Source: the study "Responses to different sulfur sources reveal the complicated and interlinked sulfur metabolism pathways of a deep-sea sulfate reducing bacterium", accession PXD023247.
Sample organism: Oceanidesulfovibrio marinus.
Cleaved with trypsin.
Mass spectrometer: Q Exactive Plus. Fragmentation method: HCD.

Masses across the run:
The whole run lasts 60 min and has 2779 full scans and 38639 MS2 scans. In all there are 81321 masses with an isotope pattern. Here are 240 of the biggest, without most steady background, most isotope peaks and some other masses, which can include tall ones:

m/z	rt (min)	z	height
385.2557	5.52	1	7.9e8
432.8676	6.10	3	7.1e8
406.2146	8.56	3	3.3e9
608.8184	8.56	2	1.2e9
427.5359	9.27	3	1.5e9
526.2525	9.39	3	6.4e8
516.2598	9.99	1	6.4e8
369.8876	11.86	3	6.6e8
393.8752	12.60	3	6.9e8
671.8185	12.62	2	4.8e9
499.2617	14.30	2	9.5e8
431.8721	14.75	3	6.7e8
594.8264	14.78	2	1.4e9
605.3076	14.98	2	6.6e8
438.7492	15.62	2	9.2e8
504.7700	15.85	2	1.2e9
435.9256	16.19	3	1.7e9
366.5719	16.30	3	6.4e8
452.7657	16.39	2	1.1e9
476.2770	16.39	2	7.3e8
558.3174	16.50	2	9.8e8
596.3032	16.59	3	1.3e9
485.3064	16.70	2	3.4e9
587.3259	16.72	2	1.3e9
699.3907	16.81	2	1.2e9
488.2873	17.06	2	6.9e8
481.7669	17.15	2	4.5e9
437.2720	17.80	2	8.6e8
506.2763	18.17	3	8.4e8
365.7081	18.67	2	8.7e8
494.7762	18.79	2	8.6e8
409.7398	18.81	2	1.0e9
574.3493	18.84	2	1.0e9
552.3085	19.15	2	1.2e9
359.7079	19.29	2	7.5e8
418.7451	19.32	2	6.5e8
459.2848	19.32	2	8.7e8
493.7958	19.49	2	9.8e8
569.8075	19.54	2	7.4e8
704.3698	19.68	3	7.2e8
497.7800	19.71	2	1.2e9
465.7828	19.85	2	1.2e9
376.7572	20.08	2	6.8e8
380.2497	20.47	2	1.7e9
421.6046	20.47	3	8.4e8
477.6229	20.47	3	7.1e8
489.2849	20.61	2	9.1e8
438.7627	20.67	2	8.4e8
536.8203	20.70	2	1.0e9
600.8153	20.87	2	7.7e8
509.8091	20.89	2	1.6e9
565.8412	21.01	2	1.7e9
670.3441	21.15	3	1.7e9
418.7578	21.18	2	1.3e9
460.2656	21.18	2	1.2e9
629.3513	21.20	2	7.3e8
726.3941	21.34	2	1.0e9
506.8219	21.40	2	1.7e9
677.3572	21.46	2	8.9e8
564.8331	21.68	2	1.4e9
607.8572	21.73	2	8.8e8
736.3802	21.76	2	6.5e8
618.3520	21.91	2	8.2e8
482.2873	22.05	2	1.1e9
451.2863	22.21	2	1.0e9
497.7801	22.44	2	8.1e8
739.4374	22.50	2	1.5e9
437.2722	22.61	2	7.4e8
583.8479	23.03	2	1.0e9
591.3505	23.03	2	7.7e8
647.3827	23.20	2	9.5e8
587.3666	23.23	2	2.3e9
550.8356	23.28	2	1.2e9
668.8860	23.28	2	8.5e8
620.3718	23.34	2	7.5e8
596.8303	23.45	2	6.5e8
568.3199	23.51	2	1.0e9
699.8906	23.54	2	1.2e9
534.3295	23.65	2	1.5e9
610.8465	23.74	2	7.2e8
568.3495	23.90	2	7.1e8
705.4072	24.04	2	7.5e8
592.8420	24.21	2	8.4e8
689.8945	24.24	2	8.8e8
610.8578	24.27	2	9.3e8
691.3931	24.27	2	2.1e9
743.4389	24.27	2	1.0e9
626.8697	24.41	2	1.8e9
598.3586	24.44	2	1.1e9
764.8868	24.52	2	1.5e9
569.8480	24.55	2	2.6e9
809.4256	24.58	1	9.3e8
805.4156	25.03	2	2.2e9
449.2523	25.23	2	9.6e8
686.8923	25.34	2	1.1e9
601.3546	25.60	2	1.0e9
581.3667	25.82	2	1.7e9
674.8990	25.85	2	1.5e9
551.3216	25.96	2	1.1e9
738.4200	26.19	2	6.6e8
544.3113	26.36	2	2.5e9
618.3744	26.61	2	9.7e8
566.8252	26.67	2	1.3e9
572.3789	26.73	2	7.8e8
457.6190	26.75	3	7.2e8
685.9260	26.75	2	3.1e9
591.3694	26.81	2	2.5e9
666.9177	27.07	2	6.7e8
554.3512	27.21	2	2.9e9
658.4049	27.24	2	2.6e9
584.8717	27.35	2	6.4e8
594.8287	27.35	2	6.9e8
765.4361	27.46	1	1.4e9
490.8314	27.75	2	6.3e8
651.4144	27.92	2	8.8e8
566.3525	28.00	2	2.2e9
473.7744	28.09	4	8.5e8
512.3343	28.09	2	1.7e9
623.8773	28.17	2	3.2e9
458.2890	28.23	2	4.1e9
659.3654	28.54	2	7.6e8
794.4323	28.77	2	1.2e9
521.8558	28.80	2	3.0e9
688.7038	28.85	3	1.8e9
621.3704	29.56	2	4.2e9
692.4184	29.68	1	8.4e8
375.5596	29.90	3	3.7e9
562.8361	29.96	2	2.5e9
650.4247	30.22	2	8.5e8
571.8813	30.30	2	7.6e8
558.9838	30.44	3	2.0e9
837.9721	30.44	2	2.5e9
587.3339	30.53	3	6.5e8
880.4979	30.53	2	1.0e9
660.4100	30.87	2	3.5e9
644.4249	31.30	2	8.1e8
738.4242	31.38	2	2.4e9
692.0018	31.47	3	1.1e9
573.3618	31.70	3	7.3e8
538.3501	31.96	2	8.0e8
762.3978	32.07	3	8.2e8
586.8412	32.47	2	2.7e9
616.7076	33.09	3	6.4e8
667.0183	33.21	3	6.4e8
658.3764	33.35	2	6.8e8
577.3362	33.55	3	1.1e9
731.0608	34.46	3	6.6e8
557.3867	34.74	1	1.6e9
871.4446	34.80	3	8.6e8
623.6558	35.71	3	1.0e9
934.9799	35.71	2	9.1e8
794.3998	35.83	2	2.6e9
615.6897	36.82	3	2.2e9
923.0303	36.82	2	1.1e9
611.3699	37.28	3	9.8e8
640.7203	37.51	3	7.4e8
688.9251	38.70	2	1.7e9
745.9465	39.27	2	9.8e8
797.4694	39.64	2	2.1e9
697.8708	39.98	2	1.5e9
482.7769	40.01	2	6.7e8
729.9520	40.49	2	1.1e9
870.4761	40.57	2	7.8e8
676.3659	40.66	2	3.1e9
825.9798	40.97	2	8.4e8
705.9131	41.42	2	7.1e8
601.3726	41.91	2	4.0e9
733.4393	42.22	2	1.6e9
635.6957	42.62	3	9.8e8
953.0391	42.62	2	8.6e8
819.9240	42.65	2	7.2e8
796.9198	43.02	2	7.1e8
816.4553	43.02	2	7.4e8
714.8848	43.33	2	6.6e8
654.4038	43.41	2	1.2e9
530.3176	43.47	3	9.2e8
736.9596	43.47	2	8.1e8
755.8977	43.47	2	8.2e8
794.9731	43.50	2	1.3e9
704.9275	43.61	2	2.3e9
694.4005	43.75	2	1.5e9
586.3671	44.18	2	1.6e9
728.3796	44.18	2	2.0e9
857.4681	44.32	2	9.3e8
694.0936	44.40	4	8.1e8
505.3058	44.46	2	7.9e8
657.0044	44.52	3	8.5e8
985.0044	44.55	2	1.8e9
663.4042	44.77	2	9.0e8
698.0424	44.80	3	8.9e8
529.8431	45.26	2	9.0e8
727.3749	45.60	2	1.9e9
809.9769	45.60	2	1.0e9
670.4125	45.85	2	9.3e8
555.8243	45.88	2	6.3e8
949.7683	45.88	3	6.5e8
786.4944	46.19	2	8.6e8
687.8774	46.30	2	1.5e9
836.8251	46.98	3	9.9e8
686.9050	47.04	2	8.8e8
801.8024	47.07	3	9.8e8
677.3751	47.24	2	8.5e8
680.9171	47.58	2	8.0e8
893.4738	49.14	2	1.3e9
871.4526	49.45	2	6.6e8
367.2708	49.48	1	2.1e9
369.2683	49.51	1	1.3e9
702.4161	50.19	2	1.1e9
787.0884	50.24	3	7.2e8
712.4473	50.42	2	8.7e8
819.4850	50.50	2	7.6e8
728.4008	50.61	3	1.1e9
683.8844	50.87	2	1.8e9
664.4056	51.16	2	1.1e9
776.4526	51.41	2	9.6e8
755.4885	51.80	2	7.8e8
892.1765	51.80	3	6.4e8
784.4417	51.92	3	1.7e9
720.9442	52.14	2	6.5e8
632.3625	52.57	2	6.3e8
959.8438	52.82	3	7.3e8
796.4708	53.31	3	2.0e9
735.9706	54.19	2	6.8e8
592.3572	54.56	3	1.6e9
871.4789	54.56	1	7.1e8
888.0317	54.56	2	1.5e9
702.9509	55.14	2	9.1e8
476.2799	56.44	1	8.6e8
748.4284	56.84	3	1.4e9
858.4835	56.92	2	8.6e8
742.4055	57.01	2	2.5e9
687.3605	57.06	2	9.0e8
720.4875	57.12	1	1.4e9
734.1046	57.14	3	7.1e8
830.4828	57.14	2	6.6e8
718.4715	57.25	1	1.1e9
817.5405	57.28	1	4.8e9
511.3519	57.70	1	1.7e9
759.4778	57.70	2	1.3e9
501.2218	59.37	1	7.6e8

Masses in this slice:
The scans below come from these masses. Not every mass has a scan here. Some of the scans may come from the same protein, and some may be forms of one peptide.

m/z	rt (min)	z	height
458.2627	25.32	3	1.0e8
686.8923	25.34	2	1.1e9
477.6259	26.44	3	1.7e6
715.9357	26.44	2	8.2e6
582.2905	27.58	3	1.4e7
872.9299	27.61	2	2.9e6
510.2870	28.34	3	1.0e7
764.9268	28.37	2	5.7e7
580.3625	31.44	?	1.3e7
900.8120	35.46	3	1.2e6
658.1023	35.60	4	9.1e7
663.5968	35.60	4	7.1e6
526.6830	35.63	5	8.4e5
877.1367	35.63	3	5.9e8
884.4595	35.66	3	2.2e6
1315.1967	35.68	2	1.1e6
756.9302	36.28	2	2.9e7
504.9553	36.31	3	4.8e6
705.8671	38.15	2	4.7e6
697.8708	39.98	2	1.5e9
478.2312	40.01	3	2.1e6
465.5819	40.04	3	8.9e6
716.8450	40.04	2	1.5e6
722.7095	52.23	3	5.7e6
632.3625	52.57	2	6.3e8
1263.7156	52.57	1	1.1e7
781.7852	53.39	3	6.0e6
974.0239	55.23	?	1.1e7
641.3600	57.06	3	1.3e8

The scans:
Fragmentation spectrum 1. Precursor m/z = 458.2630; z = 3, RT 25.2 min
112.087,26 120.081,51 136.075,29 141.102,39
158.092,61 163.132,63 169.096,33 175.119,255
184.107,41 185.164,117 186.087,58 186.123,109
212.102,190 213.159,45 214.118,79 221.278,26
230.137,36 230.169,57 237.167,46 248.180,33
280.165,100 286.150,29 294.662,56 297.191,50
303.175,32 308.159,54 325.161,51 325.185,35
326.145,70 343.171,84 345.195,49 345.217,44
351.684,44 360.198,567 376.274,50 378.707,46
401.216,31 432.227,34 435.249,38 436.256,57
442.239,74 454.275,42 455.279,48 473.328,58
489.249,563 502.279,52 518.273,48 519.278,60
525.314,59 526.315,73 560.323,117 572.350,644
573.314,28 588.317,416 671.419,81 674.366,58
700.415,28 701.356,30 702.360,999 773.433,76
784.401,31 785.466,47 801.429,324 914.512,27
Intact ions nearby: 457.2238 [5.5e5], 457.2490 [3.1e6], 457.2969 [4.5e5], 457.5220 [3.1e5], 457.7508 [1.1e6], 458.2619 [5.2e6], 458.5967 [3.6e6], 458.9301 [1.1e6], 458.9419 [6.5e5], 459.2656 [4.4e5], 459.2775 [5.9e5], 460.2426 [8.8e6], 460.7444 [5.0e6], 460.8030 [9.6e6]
Top candidate: [+229.1629]-DSGVNVIVGQR (secure, 99%)
Source protein: Ketol-acid reductoisomerase (NADP(+)) (ilvC, A0A6P1ZGI2)
Peak annotations:
- 175.12: y1
- 303.18: y2
- 360.20: y3
- 230.14: y4^2
- 572.35: y5
- 671.42: y6
- 785.47: y7
- 345.20: b1
- 432.23: b2
- 489.25: b3
- 588.32: b4
- 702.36: b5
- 801.43: b6
- 914.51: b7
- 158.09: y1-NH3
- 286.15: y2-NH3
- 343.17: y3-NH3
- 442.24: y4-NH3
- 784.40: b6-NH3
- 560.32: a4
- 674.37: a5
- 773.43: a6
- 185.16: int(VI-CO)
- 186.09: int(GQ)
- 186.12: int(VN-CO)
- 213.16: int(VI)
- 214.12: int(VN)
- 112.09: Imm-R-NH3
- 230.17: tag ion

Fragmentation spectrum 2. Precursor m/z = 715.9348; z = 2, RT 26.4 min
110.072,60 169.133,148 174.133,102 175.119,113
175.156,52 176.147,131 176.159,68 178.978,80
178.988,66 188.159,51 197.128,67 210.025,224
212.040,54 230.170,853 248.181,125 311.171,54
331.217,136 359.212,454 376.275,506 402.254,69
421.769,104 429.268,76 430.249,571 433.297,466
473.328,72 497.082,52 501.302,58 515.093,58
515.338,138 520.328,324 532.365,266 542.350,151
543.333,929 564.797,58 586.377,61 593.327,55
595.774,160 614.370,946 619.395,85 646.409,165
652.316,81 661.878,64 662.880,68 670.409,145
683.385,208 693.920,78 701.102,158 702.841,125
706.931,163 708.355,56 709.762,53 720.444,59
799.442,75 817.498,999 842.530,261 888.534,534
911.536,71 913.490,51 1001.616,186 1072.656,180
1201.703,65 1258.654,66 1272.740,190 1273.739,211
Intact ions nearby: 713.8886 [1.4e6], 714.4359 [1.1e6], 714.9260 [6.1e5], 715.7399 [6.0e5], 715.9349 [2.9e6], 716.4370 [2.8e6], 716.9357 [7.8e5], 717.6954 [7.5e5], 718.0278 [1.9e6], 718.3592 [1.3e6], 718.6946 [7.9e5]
Top candidate: [+229.1629]-EAIAPTVSGK[+229.1629] (secure, 99%)
Source protein: Ketol-acid reductoisomerase (NADP(+)) (ilvC, A0A6P1ZGI2)
Peak annotations:
- 376.28: y1
- 433.30: y2
- 520.33: y3
- 619.40: y4
- 720.44: y5
- 817.50: y6
- 888.53: y7
- 1001.62: y8
- 1072.66: y9
- 359.21: b1
- 430.25: b2
- 543.33: b3
- 614.37: b4
- 911.54: b7
- 331.22: a1
- 402.25: a2
- 515.34: a3
- 586.38: a4
- 706.93: p-H2O^2
- 230.17: tag ion

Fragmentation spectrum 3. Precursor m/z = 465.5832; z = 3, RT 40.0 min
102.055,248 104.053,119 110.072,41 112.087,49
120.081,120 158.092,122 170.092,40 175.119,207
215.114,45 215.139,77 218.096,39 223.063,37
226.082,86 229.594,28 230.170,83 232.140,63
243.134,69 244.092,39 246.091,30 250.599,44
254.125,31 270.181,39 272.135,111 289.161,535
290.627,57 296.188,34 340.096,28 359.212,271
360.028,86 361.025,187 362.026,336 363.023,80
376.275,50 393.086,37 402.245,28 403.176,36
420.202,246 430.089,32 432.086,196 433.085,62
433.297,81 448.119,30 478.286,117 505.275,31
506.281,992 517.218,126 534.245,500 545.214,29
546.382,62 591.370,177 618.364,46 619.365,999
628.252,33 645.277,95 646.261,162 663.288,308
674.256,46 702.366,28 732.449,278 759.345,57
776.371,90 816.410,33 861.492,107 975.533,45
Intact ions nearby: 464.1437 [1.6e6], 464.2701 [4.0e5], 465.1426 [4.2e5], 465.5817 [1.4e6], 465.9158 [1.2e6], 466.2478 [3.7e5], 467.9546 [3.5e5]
Top candidate: [+229.1629]-EFILENMGGR (secure, 99%)
Source protein: Ketol-acid reductoisomerase (NADP(+)) (ilvC, A0A6P1ZGI2)
Peak annotations:
- 175.12: y1
- 232.14: y2
- 289.16: y3
- 420.20: y4
- 534.25: y5
- 663.29: y6
- 776.37: y7
- 359.21: b1
- 506.28: b2
- 619.37: b3
- 732.45: b4
- 861.49: b5
- 975.53: b6
- 158.09: y1-NH3
- 215.11: y2-NH3
- 272.14: y3-NH3
- 403.18: y4-NH3
- 517.22: y5-NH3
- 645.28: y6-H2O
- 646.26: y6-NH3
- 759.35: y7-NH3
- 478.29: a2
- 591.37: a3
- 215.14: int(LE-CO)
- 218.10: int(NM-CO)
- 226.08: int(EN-H2O)
- 243.13: int(LE)
- 244.09: int(EN)
- 246.09: int(NM)
- 102.06: Imm-E
- 104.05: Imm-M
- 112.09: Imm-R-NH3
- 120.08: Imm-F
- 230.17: tag ion

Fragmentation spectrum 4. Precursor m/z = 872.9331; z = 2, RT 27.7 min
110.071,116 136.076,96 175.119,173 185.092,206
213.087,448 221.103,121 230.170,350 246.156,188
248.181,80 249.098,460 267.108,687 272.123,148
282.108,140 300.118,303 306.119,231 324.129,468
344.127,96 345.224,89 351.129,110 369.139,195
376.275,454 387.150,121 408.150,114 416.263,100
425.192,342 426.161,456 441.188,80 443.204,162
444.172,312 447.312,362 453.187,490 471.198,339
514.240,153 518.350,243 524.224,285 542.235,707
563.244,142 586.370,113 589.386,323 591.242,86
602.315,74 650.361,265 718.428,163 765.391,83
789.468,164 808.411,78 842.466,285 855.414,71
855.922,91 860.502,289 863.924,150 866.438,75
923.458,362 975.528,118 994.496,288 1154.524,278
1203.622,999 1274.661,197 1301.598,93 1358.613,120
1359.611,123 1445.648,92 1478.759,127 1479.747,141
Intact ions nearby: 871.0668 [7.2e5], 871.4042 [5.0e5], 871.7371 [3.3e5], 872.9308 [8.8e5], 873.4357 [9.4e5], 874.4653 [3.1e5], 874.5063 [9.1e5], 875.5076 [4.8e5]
Top candidate: EHGFAPMDAAEAAAK[+229.1629] (secure, 99%)
Source protein: Ketol-acid reductoisomerase (NADP(+)) (ilvC, A0A6P1ZGI2)
Peak annotations:
- 376.28: y1
- 447.31: y2
- 518.35: y3
- 589.39: y4
- 718.43: y5
- 789.47: y6
- 860.50: y7
- 975.53: y8
- 1203.62: y10
- 602.32: y10^2
- 1274.66: y11
- 1478.76: y13
- 808.41: y14^2
- 267.11: b2
- 324.13: b3
- 471.20: b4
- 542.24: b5
- 249.10: b2-H2O
- 306.12: b3-H2O
- 453.19: b4-H2O
- 524.22: b5-H2O
- 443.20: a4
- 514.24: a5
- 863.92: p-H2O^2
- 272.12: int(AAE)
- 344.13: int(PMD)
- 387.15: int(DAAE)
- 110.07: Imm-H
- 230.17: tag ion

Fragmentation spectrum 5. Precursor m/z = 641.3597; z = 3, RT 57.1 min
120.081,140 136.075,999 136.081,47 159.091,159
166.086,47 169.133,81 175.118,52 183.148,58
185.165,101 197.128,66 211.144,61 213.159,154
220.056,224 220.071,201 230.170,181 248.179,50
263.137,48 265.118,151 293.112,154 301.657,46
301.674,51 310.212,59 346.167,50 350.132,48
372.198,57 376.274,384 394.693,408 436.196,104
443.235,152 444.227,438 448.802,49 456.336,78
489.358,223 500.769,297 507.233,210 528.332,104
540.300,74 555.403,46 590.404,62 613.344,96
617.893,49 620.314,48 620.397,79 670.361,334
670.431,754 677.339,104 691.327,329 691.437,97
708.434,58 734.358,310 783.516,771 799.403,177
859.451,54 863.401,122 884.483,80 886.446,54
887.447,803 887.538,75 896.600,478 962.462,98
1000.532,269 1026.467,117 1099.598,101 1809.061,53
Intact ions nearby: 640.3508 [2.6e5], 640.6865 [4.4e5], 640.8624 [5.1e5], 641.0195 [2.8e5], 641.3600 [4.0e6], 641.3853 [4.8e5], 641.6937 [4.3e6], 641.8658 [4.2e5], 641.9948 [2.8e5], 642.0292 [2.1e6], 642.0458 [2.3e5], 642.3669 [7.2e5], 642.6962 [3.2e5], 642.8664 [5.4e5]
Top candidate: [+229.1629]-LIVDLIYEGGLANM[+15.9949]R (secure, 99%)
Source protein: Ketol-acid reductoisomerase (NADP(+)) (ilvC, A0A6P1ZGI2)
Peak annotations:
- 175.12: y1
- 436.20: y3
- 507.23: y4
- 620.31: y5
- 677.34: y6
- 734.36: y7
- 863.40: y8
- 1026.47: y9
- 456.34: b2
- 555.40: b3
- 670.43: b4
- 783.52: b5
- 896.60: b6
- 372.20: y3-CH4SO
- 443.24: y4-CH4SO
- 613.34: y6-CH4SO
- 670.36: y7-CH4SO
- 799.40: y8-CH4SO
- 962.46: y9-CH4SO
- 350.13: int(YEG)
- 136.08: Imm-Y
- 230.17: tag ion

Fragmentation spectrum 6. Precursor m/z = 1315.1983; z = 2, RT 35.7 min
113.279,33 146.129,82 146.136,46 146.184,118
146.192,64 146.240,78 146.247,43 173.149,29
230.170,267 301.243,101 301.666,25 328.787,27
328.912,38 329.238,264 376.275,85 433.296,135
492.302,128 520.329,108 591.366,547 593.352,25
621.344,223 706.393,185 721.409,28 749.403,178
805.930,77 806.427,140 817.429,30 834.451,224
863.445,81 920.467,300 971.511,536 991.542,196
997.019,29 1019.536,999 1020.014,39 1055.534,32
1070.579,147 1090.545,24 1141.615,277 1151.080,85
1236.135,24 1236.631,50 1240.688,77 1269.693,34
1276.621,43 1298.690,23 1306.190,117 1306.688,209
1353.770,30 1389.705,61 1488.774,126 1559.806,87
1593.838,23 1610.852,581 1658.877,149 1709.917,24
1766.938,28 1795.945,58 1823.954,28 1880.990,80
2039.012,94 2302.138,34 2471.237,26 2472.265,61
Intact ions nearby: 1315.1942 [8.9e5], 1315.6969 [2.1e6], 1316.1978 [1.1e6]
Top candidate: [+229.1629]-VYEQGGGVPC[+57.0215]LVAVHQDASGK[+229.1629] (secure, 99%)
Source protein: Ketol-acid reductoisomerase (NADP(+)) (ilvC, A0A6P1ZGI2)
Peak annotations:
- 376.28: y1
- 433.30: y2
- 520.33: y3
- 591.37: y4
- 706.39: y5
- 834.45: y6
- 971.51: y7
- 1070.58: y8
- 1141.62: y9
- 1240.69: y10
- 1353.77: y11
- 1610.85: y13
- 805.93: y13^2
- 1709.92: y14
- 1766.94: y15
- 1823.95: y16
- 1880.99: y17
- 1151.08: y20^2
- 329.24: b1
- 492.30: b2
- 621.34: b3
- 749.40: b4
- 806.43: b5
- 863.45: b6
- 920.47: b7
- 1019.54: b8
- 1276.62: b10
- 1389.71: b11
- 1488.77: b12
- 1559.81: b13
- 1658.88: b14
- 1795.95: b15
- 2039.01: b17
- 1020.01: b17^2
- 1055.53: b18^2
- 817.43: y6-NH3
- 1593.84: y13-NH3
- 1090.55: b19-NH3^2
- 301.24: a1
- 593.35: a3
- 721.41: a4
- 991.54: a8
- 1306.19: p-H2O^2
- 1306.69: p-NH3^2
- 230.17: tag ion

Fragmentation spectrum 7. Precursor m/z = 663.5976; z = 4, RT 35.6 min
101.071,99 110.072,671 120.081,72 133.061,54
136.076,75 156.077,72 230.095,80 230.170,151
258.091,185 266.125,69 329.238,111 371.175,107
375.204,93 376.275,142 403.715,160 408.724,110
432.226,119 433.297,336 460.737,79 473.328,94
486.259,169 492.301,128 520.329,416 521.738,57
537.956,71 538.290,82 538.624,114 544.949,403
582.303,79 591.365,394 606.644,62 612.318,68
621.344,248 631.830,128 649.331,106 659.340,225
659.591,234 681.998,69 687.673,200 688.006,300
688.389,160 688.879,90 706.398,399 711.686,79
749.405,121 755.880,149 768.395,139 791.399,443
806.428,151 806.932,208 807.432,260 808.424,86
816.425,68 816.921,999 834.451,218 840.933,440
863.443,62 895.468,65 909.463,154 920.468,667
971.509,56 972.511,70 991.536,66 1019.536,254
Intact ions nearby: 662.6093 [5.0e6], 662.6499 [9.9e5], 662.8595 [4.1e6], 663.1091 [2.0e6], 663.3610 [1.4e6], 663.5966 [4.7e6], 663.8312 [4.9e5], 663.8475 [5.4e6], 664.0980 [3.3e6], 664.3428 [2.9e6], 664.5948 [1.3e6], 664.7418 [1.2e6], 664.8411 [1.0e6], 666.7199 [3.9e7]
Top candidate: not identified

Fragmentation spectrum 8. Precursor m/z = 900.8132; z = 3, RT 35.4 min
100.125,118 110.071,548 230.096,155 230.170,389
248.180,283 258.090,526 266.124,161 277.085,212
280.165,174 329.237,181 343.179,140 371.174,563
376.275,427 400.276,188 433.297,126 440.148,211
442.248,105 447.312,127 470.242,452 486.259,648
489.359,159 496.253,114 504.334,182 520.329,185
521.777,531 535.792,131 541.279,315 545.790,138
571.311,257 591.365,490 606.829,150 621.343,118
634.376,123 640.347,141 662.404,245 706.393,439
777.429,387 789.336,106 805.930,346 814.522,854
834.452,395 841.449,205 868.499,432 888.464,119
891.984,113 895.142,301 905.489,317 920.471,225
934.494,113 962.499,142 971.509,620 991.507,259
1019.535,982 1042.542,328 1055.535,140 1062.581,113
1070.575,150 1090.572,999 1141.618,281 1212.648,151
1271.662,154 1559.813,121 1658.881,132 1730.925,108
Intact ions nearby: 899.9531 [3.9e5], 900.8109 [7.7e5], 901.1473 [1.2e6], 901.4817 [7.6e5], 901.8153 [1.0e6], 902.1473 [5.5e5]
Against scan 6, the neutral mass is about 71.04 Da heavier. Shared peaks include scan 6's b1, b3, b7, b8, b13, b14 and b18^2. Moved by the same mass: scan 6's y1 to 447.31 (y2 here), y2 to 504.33 (y3 here), y3 to 591.37 (y4 here), y4 to 662.40 (y5 here), y5 to 777.43 (y6 here).
Top candidate: [+229.1629]-VYEQGGGVPC[+57.0215]LVAVHQDASGK[+229.1629]A (secure, 99%)
Source protein: Ketol-acid reductoisomerase (NADP(+)) (ilvC, A0A6P1ZGI2)
Peak annotations:
- 447.31: y2
- 504.33: y3
- 591.37: y4
- 662.40: y5
- 777.43: y6
- 905.49: y7
- 1042.54: y8
- 521.78: y8^2
- 1141.62: y9
- 571.31: y9^2
- 1212.65: y10
- 606.83: y10^2
- 841.45: y14^2
- 329.24: b1
- 621.34: b3
- 920.47: b7
- 1019.54: b8
- 1559.81: b13
- 1658.88: b14
- 962.50: b16^2
- 1055.54: b18^2
- 888.46: y7-NH3
- 895.14: p-NH3^3
- 371.17: int(PC[+57.0215]L)
- 470.24: int(VPC[+57.0215]L)
- 541.28: int(PC[+57.0215]LVA)
- 640.35: int(PC[+57.0215]LVAV)
- 110.07: Imm-H
- 230.17: tag ion

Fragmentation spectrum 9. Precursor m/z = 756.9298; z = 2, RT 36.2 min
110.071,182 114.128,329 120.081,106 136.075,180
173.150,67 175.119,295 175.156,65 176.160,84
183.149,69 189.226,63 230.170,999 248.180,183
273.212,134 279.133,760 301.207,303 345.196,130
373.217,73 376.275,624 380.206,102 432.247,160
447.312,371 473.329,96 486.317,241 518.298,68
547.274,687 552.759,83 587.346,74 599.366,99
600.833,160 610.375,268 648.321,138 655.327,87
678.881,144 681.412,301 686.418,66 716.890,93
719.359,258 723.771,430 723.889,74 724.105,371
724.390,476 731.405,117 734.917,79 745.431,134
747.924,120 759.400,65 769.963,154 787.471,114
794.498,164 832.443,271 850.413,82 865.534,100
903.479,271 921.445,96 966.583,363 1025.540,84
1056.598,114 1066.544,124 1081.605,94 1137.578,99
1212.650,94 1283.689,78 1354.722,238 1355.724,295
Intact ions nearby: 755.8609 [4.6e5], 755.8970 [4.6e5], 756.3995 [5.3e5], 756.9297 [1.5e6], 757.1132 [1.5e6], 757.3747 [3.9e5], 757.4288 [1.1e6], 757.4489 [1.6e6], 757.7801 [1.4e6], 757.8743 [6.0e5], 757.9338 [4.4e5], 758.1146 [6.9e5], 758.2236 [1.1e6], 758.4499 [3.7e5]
Top candidate: [+229.1629]-AMDTALAYAK[+229.1629] (secure, 99%)
Source protein: Ketol-acid reductoisomerase (NADP(+)) (ilvC, A0A6P1ZGI2)
Peak annotations:
- 376.28: y1
- 447.31: y2
- 610.38: y3
- 681.41: y4
- 794.50: y5
- 865.53: y6
- 966.58: y7
- 1081.61: y8
- 1212.65: y9
- 301.21: b1
- 432.25: b2
- 547.27: b3
- 648.32: b4
- 719.36: b5
- 832.44: b6
- 903.48: b7
- 1066.54: b8
- 1137.58: b9
- 273.21: a1
- 747.92: p-H2O^2
- 136.08: Imm-Y
- 230.17: tag ion

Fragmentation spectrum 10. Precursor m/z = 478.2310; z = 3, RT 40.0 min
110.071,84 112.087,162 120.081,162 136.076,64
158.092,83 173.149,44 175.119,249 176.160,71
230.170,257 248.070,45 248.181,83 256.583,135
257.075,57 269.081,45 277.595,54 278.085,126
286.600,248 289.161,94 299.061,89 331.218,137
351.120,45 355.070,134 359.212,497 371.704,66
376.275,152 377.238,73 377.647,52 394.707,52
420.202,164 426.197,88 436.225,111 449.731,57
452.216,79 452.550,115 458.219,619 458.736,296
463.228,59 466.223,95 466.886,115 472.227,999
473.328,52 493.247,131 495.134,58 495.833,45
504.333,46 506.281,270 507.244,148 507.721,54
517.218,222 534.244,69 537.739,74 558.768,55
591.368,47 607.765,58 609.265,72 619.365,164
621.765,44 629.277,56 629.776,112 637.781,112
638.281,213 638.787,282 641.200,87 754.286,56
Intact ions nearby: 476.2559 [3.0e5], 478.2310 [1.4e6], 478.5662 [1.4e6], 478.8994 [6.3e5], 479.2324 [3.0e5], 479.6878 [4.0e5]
Compared with scan 3, this peptide measures about 37.94 Da heavier. Recurring here: that scan's b1, b2, b3, y1, y3, y4 and y5.
Top candidate: [+229.1629]-EFILENMGGR plus a calcium ion in place of two protons (+37.947 Da), site not determined (probable, 90%)
Source protein: Ketol-acid reductoisomerase (NADP(+)) (ilvC, A0A6P1ZGI2)
Peak annotations:
- 175.12: y1
- 289.16: y3
- 420.20: y4
- 534.24: y5
- 351.12: y6^2
- 537.74: y9^2
- 359.21: b1
- 506.28: b2
- 619.37: b3
- 158.09: y1-NH3
- 517.22: y5-NH3
- 331.22: a1
- 591.37: a3
- 472.23: p-H2O^3
- 112.09: Imm-R-NH3
- 120.08: Imm-F
- 230.17: tag ion

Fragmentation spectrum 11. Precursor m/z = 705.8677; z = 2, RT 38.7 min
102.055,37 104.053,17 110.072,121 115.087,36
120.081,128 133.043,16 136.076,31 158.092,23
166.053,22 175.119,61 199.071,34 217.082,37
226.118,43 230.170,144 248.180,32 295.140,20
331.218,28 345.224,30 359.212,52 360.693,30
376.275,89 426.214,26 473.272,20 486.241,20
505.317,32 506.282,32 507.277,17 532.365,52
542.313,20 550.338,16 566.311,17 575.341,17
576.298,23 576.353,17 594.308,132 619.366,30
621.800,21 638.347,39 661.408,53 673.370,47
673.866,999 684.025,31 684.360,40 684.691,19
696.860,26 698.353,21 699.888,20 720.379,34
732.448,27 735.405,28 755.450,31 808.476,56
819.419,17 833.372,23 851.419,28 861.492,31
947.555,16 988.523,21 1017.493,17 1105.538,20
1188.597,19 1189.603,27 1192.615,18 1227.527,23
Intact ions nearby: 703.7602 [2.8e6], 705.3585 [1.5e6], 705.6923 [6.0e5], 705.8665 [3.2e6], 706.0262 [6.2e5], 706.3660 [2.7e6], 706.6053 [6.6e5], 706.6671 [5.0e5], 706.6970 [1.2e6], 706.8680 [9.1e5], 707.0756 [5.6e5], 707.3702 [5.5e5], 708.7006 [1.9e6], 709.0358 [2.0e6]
Compared with scan 3, this peptide measures about 15.99 Da heavier. Recurring here: that scan's b1, b2, b3, b4, b5 and y1.
Top candidate: [+229.1629]-EFILENM[+15.9949]GGR (probable, 90%)
Source protein: Ketol-acid reductoisomerase (NADP(+)) (ilvC, A0A6P1ZGI2)
Peak annotations:
- 175.12: y1
- 359.21: b1
- 506.28: b2
- 619.37: b3
- 732.45: b4
- 861.49: b5
- 158.09: y1-NH3
- 486.24: y5-CH4SO
- 988.52: y9-CH4SO
- 1105.54: b7-NH3
- 331.22: a1
- 673.87: p-CH4SO^2
- 696.86: p-H2O^2
- 102.06: Imm-E
- 104.05: Imm-M
- 120.08: Imm-F
- 230.17: tag ion

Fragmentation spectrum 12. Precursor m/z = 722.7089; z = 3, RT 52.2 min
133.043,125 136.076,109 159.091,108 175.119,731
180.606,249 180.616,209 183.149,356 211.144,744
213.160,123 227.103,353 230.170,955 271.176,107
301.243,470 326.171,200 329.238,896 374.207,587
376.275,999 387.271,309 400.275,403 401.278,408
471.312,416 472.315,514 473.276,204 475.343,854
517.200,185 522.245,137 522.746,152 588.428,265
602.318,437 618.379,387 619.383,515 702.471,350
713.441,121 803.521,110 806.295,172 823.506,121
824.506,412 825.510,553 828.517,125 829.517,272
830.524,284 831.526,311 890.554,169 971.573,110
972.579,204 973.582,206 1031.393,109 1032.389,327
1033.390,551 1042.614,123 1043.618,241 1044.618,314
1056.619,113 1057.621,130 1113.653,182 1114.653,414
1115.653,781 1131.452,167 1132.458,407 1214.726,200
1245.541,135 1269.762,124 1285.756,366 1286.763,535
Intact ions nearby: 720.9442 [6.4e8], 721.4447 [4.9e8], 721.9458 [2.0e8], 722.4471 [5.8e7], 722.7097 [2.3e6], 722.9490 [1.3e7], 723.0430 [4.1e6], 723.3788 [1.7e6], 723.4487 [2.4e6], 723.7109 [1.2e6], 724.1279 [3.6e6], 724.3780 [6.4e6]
Top candidate: no peptide assigned

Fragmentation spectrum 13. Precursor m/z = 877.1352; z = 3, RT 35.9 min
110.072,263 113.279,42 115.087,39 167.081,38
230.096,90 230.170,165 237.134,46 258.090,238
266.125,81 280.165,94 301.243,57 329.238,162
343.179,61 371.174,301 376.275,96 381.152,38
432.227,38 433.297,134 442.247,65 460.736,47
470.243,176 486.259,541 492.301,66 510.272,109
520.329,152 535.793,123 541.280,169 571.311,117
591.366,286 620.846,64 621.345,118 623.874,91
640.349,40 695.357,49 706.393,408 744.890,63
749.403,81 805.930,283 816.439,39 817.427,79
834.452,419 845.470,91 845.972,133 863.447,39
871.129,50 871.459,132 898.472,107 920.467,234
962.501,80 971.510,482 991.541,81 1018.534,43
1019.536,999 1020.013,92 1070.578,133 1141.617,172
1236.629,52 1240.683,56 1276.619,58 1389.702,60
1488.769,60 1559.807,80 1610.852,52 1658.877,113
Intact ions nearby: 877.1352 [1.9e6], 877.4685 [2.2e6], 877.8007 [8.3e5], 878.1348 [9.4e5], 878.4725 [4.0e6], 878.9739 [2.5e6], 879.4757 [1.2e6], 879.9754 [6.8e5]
Same neutral mass as scan 6, in a different charge state and at about the same time. Recurring here: scan 6's y5, y6, y7, y8, y9, y10, y13 and y13^2.
Top candidate: [+229.1629]-VYEQGGGVPC[+57.0215]LVAVHQDASGK[+229.1629] (secure, 99%)
Source protein: Ketol-acid reductoisomerase (NADP(+)) (ilvC, A0A6P1ZGI2)
Peak annotations:
- 376.28: y1
- 433.30: y2
- 520.33: y3
- 591.37: y4
- 706.39: y5
- 834.45: y6
- 971.51: y7
- 486.26: y7^2
- 1070.58: y8
- 535.79: y8^2
- 1141.62: y9
- 571.31: y9^2
- 1240.68: y10
- 620.85: y10^2
- 1610.85: y13
- 805.93: y13^2
- 329.24: b1
- 492.30: b2
- 621.35: b3
- 749.40: b4
- 863.45: b6
- 920.47: b7
- 1019.54: b8
- 1276.62: b10
- 1389.70: b11
- 1488.77: b12
- 1559.81: b13
- 1658.88: b14
- 898.47: b15^2
- 962.50: b16^2
- 1020.01: b17^2
- 816.44: y6-H2O
- 817.43: y6-NH3
- 301.24: a1
- 991.54: a8
- 871.13: p-H2O^3
- 871.46: p-NH3^3
- 230.10: int(PC[+57.0215]-CO)
- 237.13: int(VH)
- 258.09: int(PC[+57.0215])
- 266.13: int(HQ)
- 371.17: int(PC[+57.0215]L)
- 381.15: int(HQD)
- 470.24: int(VPC[+57.0215]L)
- 541.28: int(PC[+57.0215]LVA)
- 640.35: int(PC[+57.0215]LVAV)
- 110.07: Imm-H
- 230.17: tag ion

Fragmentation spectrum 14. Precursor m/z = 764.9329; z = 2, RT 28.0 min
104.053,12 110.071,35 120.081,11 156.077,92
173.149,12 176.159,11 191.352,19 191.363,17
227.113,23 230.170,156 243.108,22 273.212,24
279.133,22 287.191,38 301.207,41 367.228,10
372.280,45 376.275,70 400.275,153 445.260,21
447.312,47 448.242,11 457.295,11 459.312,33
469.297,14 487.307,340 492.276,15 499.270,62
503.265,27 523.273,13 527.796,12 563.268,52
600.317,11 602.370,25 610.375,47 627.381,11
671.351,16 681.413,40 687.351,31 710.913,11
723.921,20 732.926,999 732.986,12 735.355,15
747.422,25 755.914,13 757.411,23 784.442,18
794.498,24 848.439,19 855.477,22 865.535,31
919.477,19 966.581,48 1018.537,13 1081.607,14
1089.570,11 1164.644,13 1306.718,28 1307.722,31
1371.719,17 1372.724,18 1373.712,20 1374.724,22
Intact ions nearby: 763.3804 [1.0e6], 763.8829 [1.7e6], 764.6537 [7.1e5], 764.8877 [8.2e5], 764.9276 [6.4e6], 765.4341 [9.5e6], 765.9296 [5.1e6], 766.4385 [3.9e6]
Compared with scan 9, the neutral mass is about 16.01 Da heavier. Recurring here: scan 9's y1, y2, y3, y4, y5, y6, y7 and y8. Shifted by that mass: that scan's b2 to 448.24, b3 to 563.27, b5 to 735.36, b6 to 848.44, b7 to 919.48.
Top candidate: [+229.1629]-AM[+15.9949]DTALAYAK[+229.1629] (probable, 90%)
Source protein: Ketol-acid reductoisomerase (NADP(+)) (ilvC, A0A6P1ZGI2)
Peak annotations:
- 376.28: y1
- 447.31: y2
- 610.38: y3
- 681.41: y4
- 794.50: y5
- 865.54: y6
- 966.58: y7
- 1081.61: y8
- 301.21: b1
- 448.24: b2
- 563.27: b3
- 735.36: b5
- 848.44: b6
- 919.48: b7
- 1164.64: y9-CH4SO
- 499.27: b3-CH4SO
- 600.32: b4-CH4SO
- 671.35: b5-CH4SO
- 784.44: b6-CH4SO
- 855.48: b7-CH4SO
- 1018.54: b8-CH4SO
- 1089.57: b9-CH4SO
- 273.21: a1
- 732.93: p-CH4SO^2
- 755.91: p-H2O^2
- 104.05: Imm-M
- 230.17: tag ion

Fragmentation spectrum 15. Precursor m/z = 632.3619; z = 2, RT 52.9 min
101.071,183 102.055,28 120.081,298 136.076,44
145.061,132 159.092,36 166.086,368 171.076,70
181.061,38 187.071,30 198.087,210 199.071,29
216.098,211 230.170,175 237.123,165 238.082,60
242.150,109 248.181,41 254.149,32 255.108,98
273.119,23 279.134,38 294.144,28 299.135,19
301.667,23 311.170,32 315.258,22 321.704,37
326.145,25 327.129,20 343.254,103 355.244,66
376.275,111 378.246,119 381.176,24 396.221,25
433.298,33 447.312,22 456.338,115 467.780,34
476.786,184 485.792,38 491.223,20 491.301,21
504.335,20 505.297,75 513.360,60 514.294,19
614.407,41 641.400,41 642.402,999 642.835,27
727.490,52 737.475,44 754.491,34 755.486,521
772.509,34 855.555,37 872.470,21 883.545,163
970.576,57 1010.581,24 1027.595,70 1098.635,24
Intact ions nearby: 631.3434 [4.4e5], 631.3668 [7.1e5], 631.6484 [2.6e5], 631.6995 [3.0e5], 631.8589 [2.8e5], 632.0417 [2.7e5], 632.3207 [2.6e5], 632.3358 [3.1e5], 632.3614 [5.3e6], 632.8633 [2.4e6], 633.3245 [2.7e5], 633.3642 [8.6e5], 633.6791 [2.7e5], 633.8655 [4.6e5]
Top candidate: [+229.1629]-ILGEIQSGAF (secure, 99%)
Source protein: Ketol-acid reductoisomerase (NADP(+)) (ilvC, A0A6P1ZGI2)
Peak annotations:
- 166.09: y1
- 237.12: y2
- 294.14: y3
- 381.18: y4
- 343.25: b1
- 456.34: b2
- 513.36: b3
- 642.40: b4
- 755.49: b5
- 883.55: b6
- 970.58: b7
- 1027.60: b8
- 1098.64: b9
- 491.22: y5-H2O
- 737.48: b5-H2O
- 315.26: a1
- 614.41: a4
- 727.49: a5
- 855.56: a6
- 145.06: int(SG)
- 187.07: int(GE)
- 198.09: int(QS-H2O)
- 216.10: int(QS)
- 242.15: int(IQ)
- 255.11: int(QSG-H2O)
- 273.12: int(QSG)
- 101.07: Imm-Q
- 102.06: Imm-E
- 120.08: Imm-F
- 230.17: tag ion

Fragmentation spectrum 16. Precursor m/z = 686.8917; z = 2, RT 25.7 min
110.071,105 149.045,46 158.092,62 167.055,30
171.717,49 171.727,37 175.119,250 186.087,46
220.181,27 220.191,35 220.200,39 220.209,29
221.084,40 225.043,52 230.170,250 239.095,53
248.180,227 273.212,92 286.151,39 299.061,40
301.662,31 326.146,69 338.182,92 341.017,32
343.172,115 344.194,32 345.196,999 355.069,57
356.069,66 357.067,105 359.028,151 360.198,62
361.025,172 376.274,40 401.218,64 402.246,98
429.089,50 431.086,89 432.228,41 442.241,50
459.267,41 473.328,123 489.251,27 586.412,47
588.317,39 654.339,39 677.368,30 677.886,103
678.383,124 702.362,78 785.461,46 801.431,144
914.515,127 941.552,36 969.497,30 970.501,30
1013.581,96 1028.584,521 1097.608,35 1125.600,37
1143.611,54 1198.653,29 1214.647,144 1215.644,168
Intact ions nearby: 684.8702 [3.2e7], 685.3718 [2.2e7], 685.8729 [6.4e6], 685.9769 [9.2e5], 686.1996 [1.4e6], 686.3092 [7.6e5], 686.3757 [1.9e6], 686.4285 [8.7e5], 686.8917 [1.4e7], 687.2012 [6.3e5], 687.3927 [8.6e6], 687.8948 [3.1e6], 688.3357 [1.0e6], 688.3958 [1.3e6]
The same neutral mass as scan 1, at another charge and at about the same time. The peaks in common include scan 1's b3, b4, b5, b6, b7, y1, y3 and y7.
Top candidate: [+229.1629]-DSGVNVIVGQR (secure, 99%)
Source protein: Ketol-acid reductoisomerase (NADP(+)) (ilvC, A0A6P1ZGI2)
Peak annotations:
- 175.12: y1
- 360.20: y3
- 459.27: y4
- 785.46: y7
- 941.55: y9
- 1028.58: y10
- 345.20: b1
- 432.23: b2
- 489.25: b3
- 588.32: b4
- 702.36: b5
- 801.43: b6
- 914.52: b7
- 1013.58: b8
- 1198.65: b10
- 158.09: y1-NH3
- 286.15: y2-NH3
- 343.17: y3-NH3
- 442.24: y4-NH3
- 677.89: p-H2O^2
- 678.38: p-NH3^2
- 186.09: int(GQ)
- 230.17: tag ion

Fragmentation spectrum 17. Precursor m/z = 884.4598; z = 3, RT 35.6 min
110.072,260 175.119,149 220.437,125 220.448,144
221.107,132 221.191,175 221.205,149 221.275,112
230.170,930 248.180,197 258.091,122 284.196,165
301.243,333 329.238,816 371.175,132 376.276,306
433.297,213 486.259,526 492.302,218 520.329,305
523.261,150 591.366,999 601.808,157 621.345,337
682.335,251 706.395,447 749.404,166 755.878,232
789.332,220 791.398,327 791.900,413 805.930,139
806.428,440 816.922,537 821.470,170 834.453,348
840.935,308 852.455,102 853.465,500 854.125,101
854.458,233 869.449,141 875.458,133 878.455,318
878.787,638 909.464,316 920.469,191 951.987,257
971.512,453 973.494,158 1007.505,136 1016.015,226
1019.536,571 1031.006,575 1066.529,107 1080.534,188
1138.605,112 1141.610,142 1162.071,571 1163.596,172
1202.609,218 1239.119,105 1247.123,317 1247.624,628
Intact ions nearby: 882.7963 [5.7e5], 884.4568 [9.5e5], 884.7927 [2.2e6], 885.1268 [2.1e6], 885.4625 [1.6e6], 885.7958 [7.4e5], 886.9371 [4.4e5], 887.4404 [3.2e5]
Top candidate: none found

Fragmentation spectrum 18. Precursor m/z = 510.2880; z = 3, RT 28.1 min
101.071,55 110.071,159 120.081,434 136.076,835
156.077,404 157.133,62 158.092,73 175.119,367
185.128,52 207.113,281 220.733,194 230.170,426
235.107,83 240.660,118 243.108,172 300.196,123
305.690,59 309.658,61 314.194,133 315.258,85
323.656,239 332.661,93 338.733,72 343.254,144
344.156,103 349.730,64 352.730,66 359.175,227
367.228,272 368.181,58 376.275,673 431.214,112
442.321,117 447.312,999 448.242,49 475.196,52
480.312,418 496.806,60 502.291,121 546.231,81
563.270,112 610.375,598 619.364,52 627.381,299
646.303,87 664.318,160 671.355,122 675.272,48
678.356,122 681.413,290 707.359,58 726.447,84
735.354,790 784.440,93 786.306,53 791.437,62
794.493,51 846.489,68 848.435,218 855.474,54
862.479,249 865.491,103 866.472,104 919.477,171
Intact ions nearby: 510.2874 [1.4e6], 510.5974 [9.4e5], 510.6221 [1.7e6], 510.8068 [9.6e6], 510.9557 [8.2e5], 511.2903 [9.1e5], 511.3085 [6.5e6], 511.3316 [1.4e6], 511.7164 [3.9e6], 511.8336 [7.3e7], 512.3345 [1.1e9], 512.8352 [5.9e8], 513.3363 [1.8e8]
Same neutral mass as scan 14, in a different charge state and at about the same time. Recurring here: scan 14's b5, b6, b7, y1, y2, y3, y4 and y5.
Top candidate: [+229.1629]-AM[+15.9949]DTALAYAK[+229.1629] (secure, 99%)
Source protein: Ketol-acid reductoisomerase (NADP(+)) (ilvC, A0A6P1ZGI2)
Peak annotations:
- 376.28: y1
- 447.31: y2
- 610.38: y3
- 305.69: y3^2
- 681.41: y4
- 794.49: y5
- 448.24: b2
- 563.27: b3
- 664.32: b4
- 735.35: b5
- 848.44: b6
- 919.48: b7
- 646.30: b4-H2O
- 671.36: b5-CH4SO
- 784.44: b6-CH4SO
- 855.47: b7-CH4SO
- 707.36: a5
- 157.13: int(AL-CO)
- 185.13: int(AL)
- 207.11: int(AY-CO)
- 235.11: int(AY)
- 136.08: Imm-Y
- 230.17: tag ion

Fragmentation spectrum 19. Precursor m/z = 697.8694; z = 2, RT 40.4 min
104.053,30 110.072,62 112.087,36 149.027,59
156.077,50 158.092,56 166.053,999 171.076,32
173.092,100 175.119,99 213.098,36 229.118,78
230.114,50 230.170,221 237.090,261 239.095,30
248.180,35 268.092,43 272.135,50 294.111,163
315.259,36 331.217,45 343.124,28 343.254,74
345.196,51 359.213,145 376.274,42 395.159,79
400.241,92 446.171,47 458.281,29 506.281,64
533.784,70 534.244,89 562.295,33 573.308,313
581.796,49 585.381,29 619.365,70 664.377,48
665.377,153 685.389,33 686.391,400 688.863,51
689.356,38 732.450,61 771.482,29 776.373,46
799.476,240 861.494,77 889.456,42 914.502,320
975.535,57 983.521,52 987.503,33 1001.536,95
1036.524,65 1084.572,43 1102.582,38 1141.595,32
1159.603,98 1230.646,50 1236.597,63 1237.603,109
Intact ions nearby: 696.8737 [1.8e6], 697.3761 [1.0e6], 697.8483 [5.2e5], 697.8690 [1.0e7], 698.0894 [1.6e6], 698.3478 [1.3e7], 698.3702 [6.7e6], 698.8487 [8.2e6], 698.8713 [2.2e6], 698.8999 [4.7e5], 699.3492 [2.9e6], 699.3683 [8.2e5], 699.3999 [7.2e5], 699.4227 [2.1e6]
The same neutral mass as scan 3, at another charge and at about the same time. The peaks in common include that scan's b2, b3, b4, b5, b6, y1, y5 and y7.
Top candidate: [+229.1629]-EFILENMGGR (secure, 99%)
Source protein: Ketol-acid reductoisomerase (NADP(+)) (ilvC, A0A6P1ZGI2)
Peak annotations:
- 175.12: y1
- 534.24: y5
- 776.37: y7
- 889.46: y8
- 1036.52: y9
- 359.21: b1
- 506.28: b2
- 619.37: b3
- 732.45: b4
- 861.49: b5
- 975.54: b6
- 158.09: y1-NH3
- 272.14: y3-NH3
- 331.22: a1
- 688.86: p-H2O^2
- 689.36: p-NH3^2
- 104.05: Imm-M
- 112.09: Imm-R-NH3
- 230.17: tag ion

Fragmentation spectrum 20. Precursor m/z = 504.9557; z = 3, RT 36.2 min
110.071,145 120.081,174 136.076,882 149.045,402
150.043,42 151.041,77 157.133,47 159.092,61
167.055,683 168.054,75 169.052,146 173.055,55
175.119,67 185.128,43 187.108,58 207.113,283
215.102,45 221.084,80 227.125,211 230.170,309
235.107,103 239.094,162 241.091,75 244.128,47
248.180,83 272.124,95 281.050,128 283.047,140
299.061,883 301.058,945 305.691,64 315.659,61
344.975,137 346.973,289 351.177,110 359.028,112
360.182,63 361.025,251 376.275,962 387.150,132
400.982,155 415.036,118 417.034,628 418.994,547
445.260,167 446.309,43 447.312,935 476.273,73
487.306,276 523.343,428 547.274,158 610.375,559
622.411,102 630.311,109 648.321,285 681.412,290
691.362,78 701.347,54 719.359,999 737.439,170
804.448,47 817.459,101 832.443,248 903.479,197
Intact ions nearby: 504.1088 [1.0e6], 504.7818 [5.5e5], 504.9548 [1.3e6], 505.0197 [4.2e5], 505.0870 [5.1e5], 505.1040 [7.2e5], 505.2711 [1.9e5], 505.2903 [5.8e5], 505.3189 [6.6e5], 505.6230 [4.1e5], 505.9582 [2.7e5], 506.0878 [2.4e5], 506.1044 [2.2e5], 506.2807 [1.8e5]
The same neutral mass as scan 9, in a different charge state and at about the same time. The peaks in common include scan 9's b4, b5, b6, b7, y1, y2, y3 and y4.
Top candidate: [+229.1629]-AMDTALAYAK[+229.1629] (secure, 99%)
Source protein: Ketol-acid reductoisomerase (NADP(+)) (ilvC, A0A6P1ZGI2)
Peak annotations:
- 376.28: y1
- 447.31: y2
- 610.38: y3
- 305.69: y3^2
- 681.41: y4
- 547.27: b3
- 648.32: b4
- 719.36: b5
- 832.44: b6
- 903.48: b7
- 630.31: b4-H2O
- 701.35: b5-H2O
- 691.36: a5
- 804.45: a6
- 136.08: Imm-Y
- 230.17: tag ion

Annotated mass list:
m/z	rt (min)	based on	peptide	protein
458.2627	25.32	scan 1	[+229.1629]-DSGVNVIVGQR	ilvC
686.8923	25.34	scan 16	[+229.1629]-DSGVNVIVGQR	ilvC
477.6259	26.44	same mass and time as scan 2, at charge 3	[+229.1629]-EAIAPTVSGK[+229.1629]	ilvC
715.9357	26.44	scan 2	[+229.1629]-EAIAPTVSGK[+229.1629]	ilvC
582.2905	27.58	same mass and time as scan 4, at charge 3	EHGFAPMDAAEAAAK[+229.1629]	ilvC
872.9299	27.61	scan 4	EHGFAPMDAAEAAAK[+229.1629]	ilvC
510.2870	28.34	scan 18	[+229.1629]-AM[+15.9949]DTALAYAK[+229.1629]	ilvC
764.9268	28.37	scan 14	[+229.1629]-AM[+15.9949]DTALAYAK[+229.1629]	ilvC
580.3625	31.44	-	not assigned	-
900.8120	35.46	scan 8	[+229.1629]-VYEQGGGVPC[+57.0215]LVAVHQDASGK[+229.1629]A	ilvC
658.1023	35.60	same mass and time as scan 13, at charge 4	[+229.1629]-VYEQGGGVPC[+57.0215]LVAVHQDASGK[+229.1629]	ilvC
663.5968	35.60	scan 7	not assigned	-
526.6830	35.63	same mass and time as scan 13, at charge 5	[+229.1629]-VYEQGGGVPC[+57.0215]LVAVHQDASGK[+229.1629]	ilvC
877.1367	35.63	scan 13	[+229.1629]-VYEQGGGVPC[+57.0215]LVAVHQDASGK[+229.1629]	ilvC
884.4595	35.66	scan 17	not assigned	-
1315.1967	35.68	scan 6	[+229.1629]-VYEQGGGVPC[+57.0215]LVAVHQDASGK[+229.1629]	ilvC
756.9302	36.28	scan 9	[+229.1629]-AMDTALAYAK[+229.1629]	ilvC
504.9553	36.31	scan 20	[+229.1629]-AMDTALAYAK[+229.1629]	ilvC
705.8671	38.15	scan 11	[+229.1629]-EFILENM[+15.9949]GGR	ilvC
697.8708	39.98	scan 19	[+229.1629]-EFILENMGGR	ilvC
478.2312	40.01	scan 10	[+229.1629]-EFILENMGGR + a calcium ion in place of two protons (+37.947 Da) (site open)	ilvC
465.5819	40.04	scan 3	[+229.1629]-EFILENMGGR	ilvC
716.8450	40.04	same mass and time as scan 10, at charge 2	[+229.1629]-EFILENMGGR and a calcium ion in place of two protons (+37.947 Da), position not fixed by the fragments	ilvC
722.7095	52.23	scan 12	not assigned	-
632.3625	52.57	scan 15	[+229.1629]-ILGEIQSGAF	ilvC
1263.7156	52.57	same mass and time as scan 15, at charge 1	[+229.1629]-ILGEIQSGAF	ilvC
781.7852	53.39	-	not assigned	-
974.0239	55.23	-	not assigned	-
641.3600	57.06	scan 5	[+229.1629]-LIVDLIYEGGLANM[+15.9949]R	ilvC

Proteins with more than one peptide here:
- Scans 1, 2, 3, 4, 5, 6, 8, 9, 10, 11, 13, 14, 15, 16, 18, 19 and 20: 9 peptides of Ketol-acid reductoisomerase (NADP(+)) (ilvC, A0A6P1ZGI2). These scans cover residues 37-47, 58-72, 91-100, 138-168, 232-246, 276-285 and 288-297 of its 328 residues.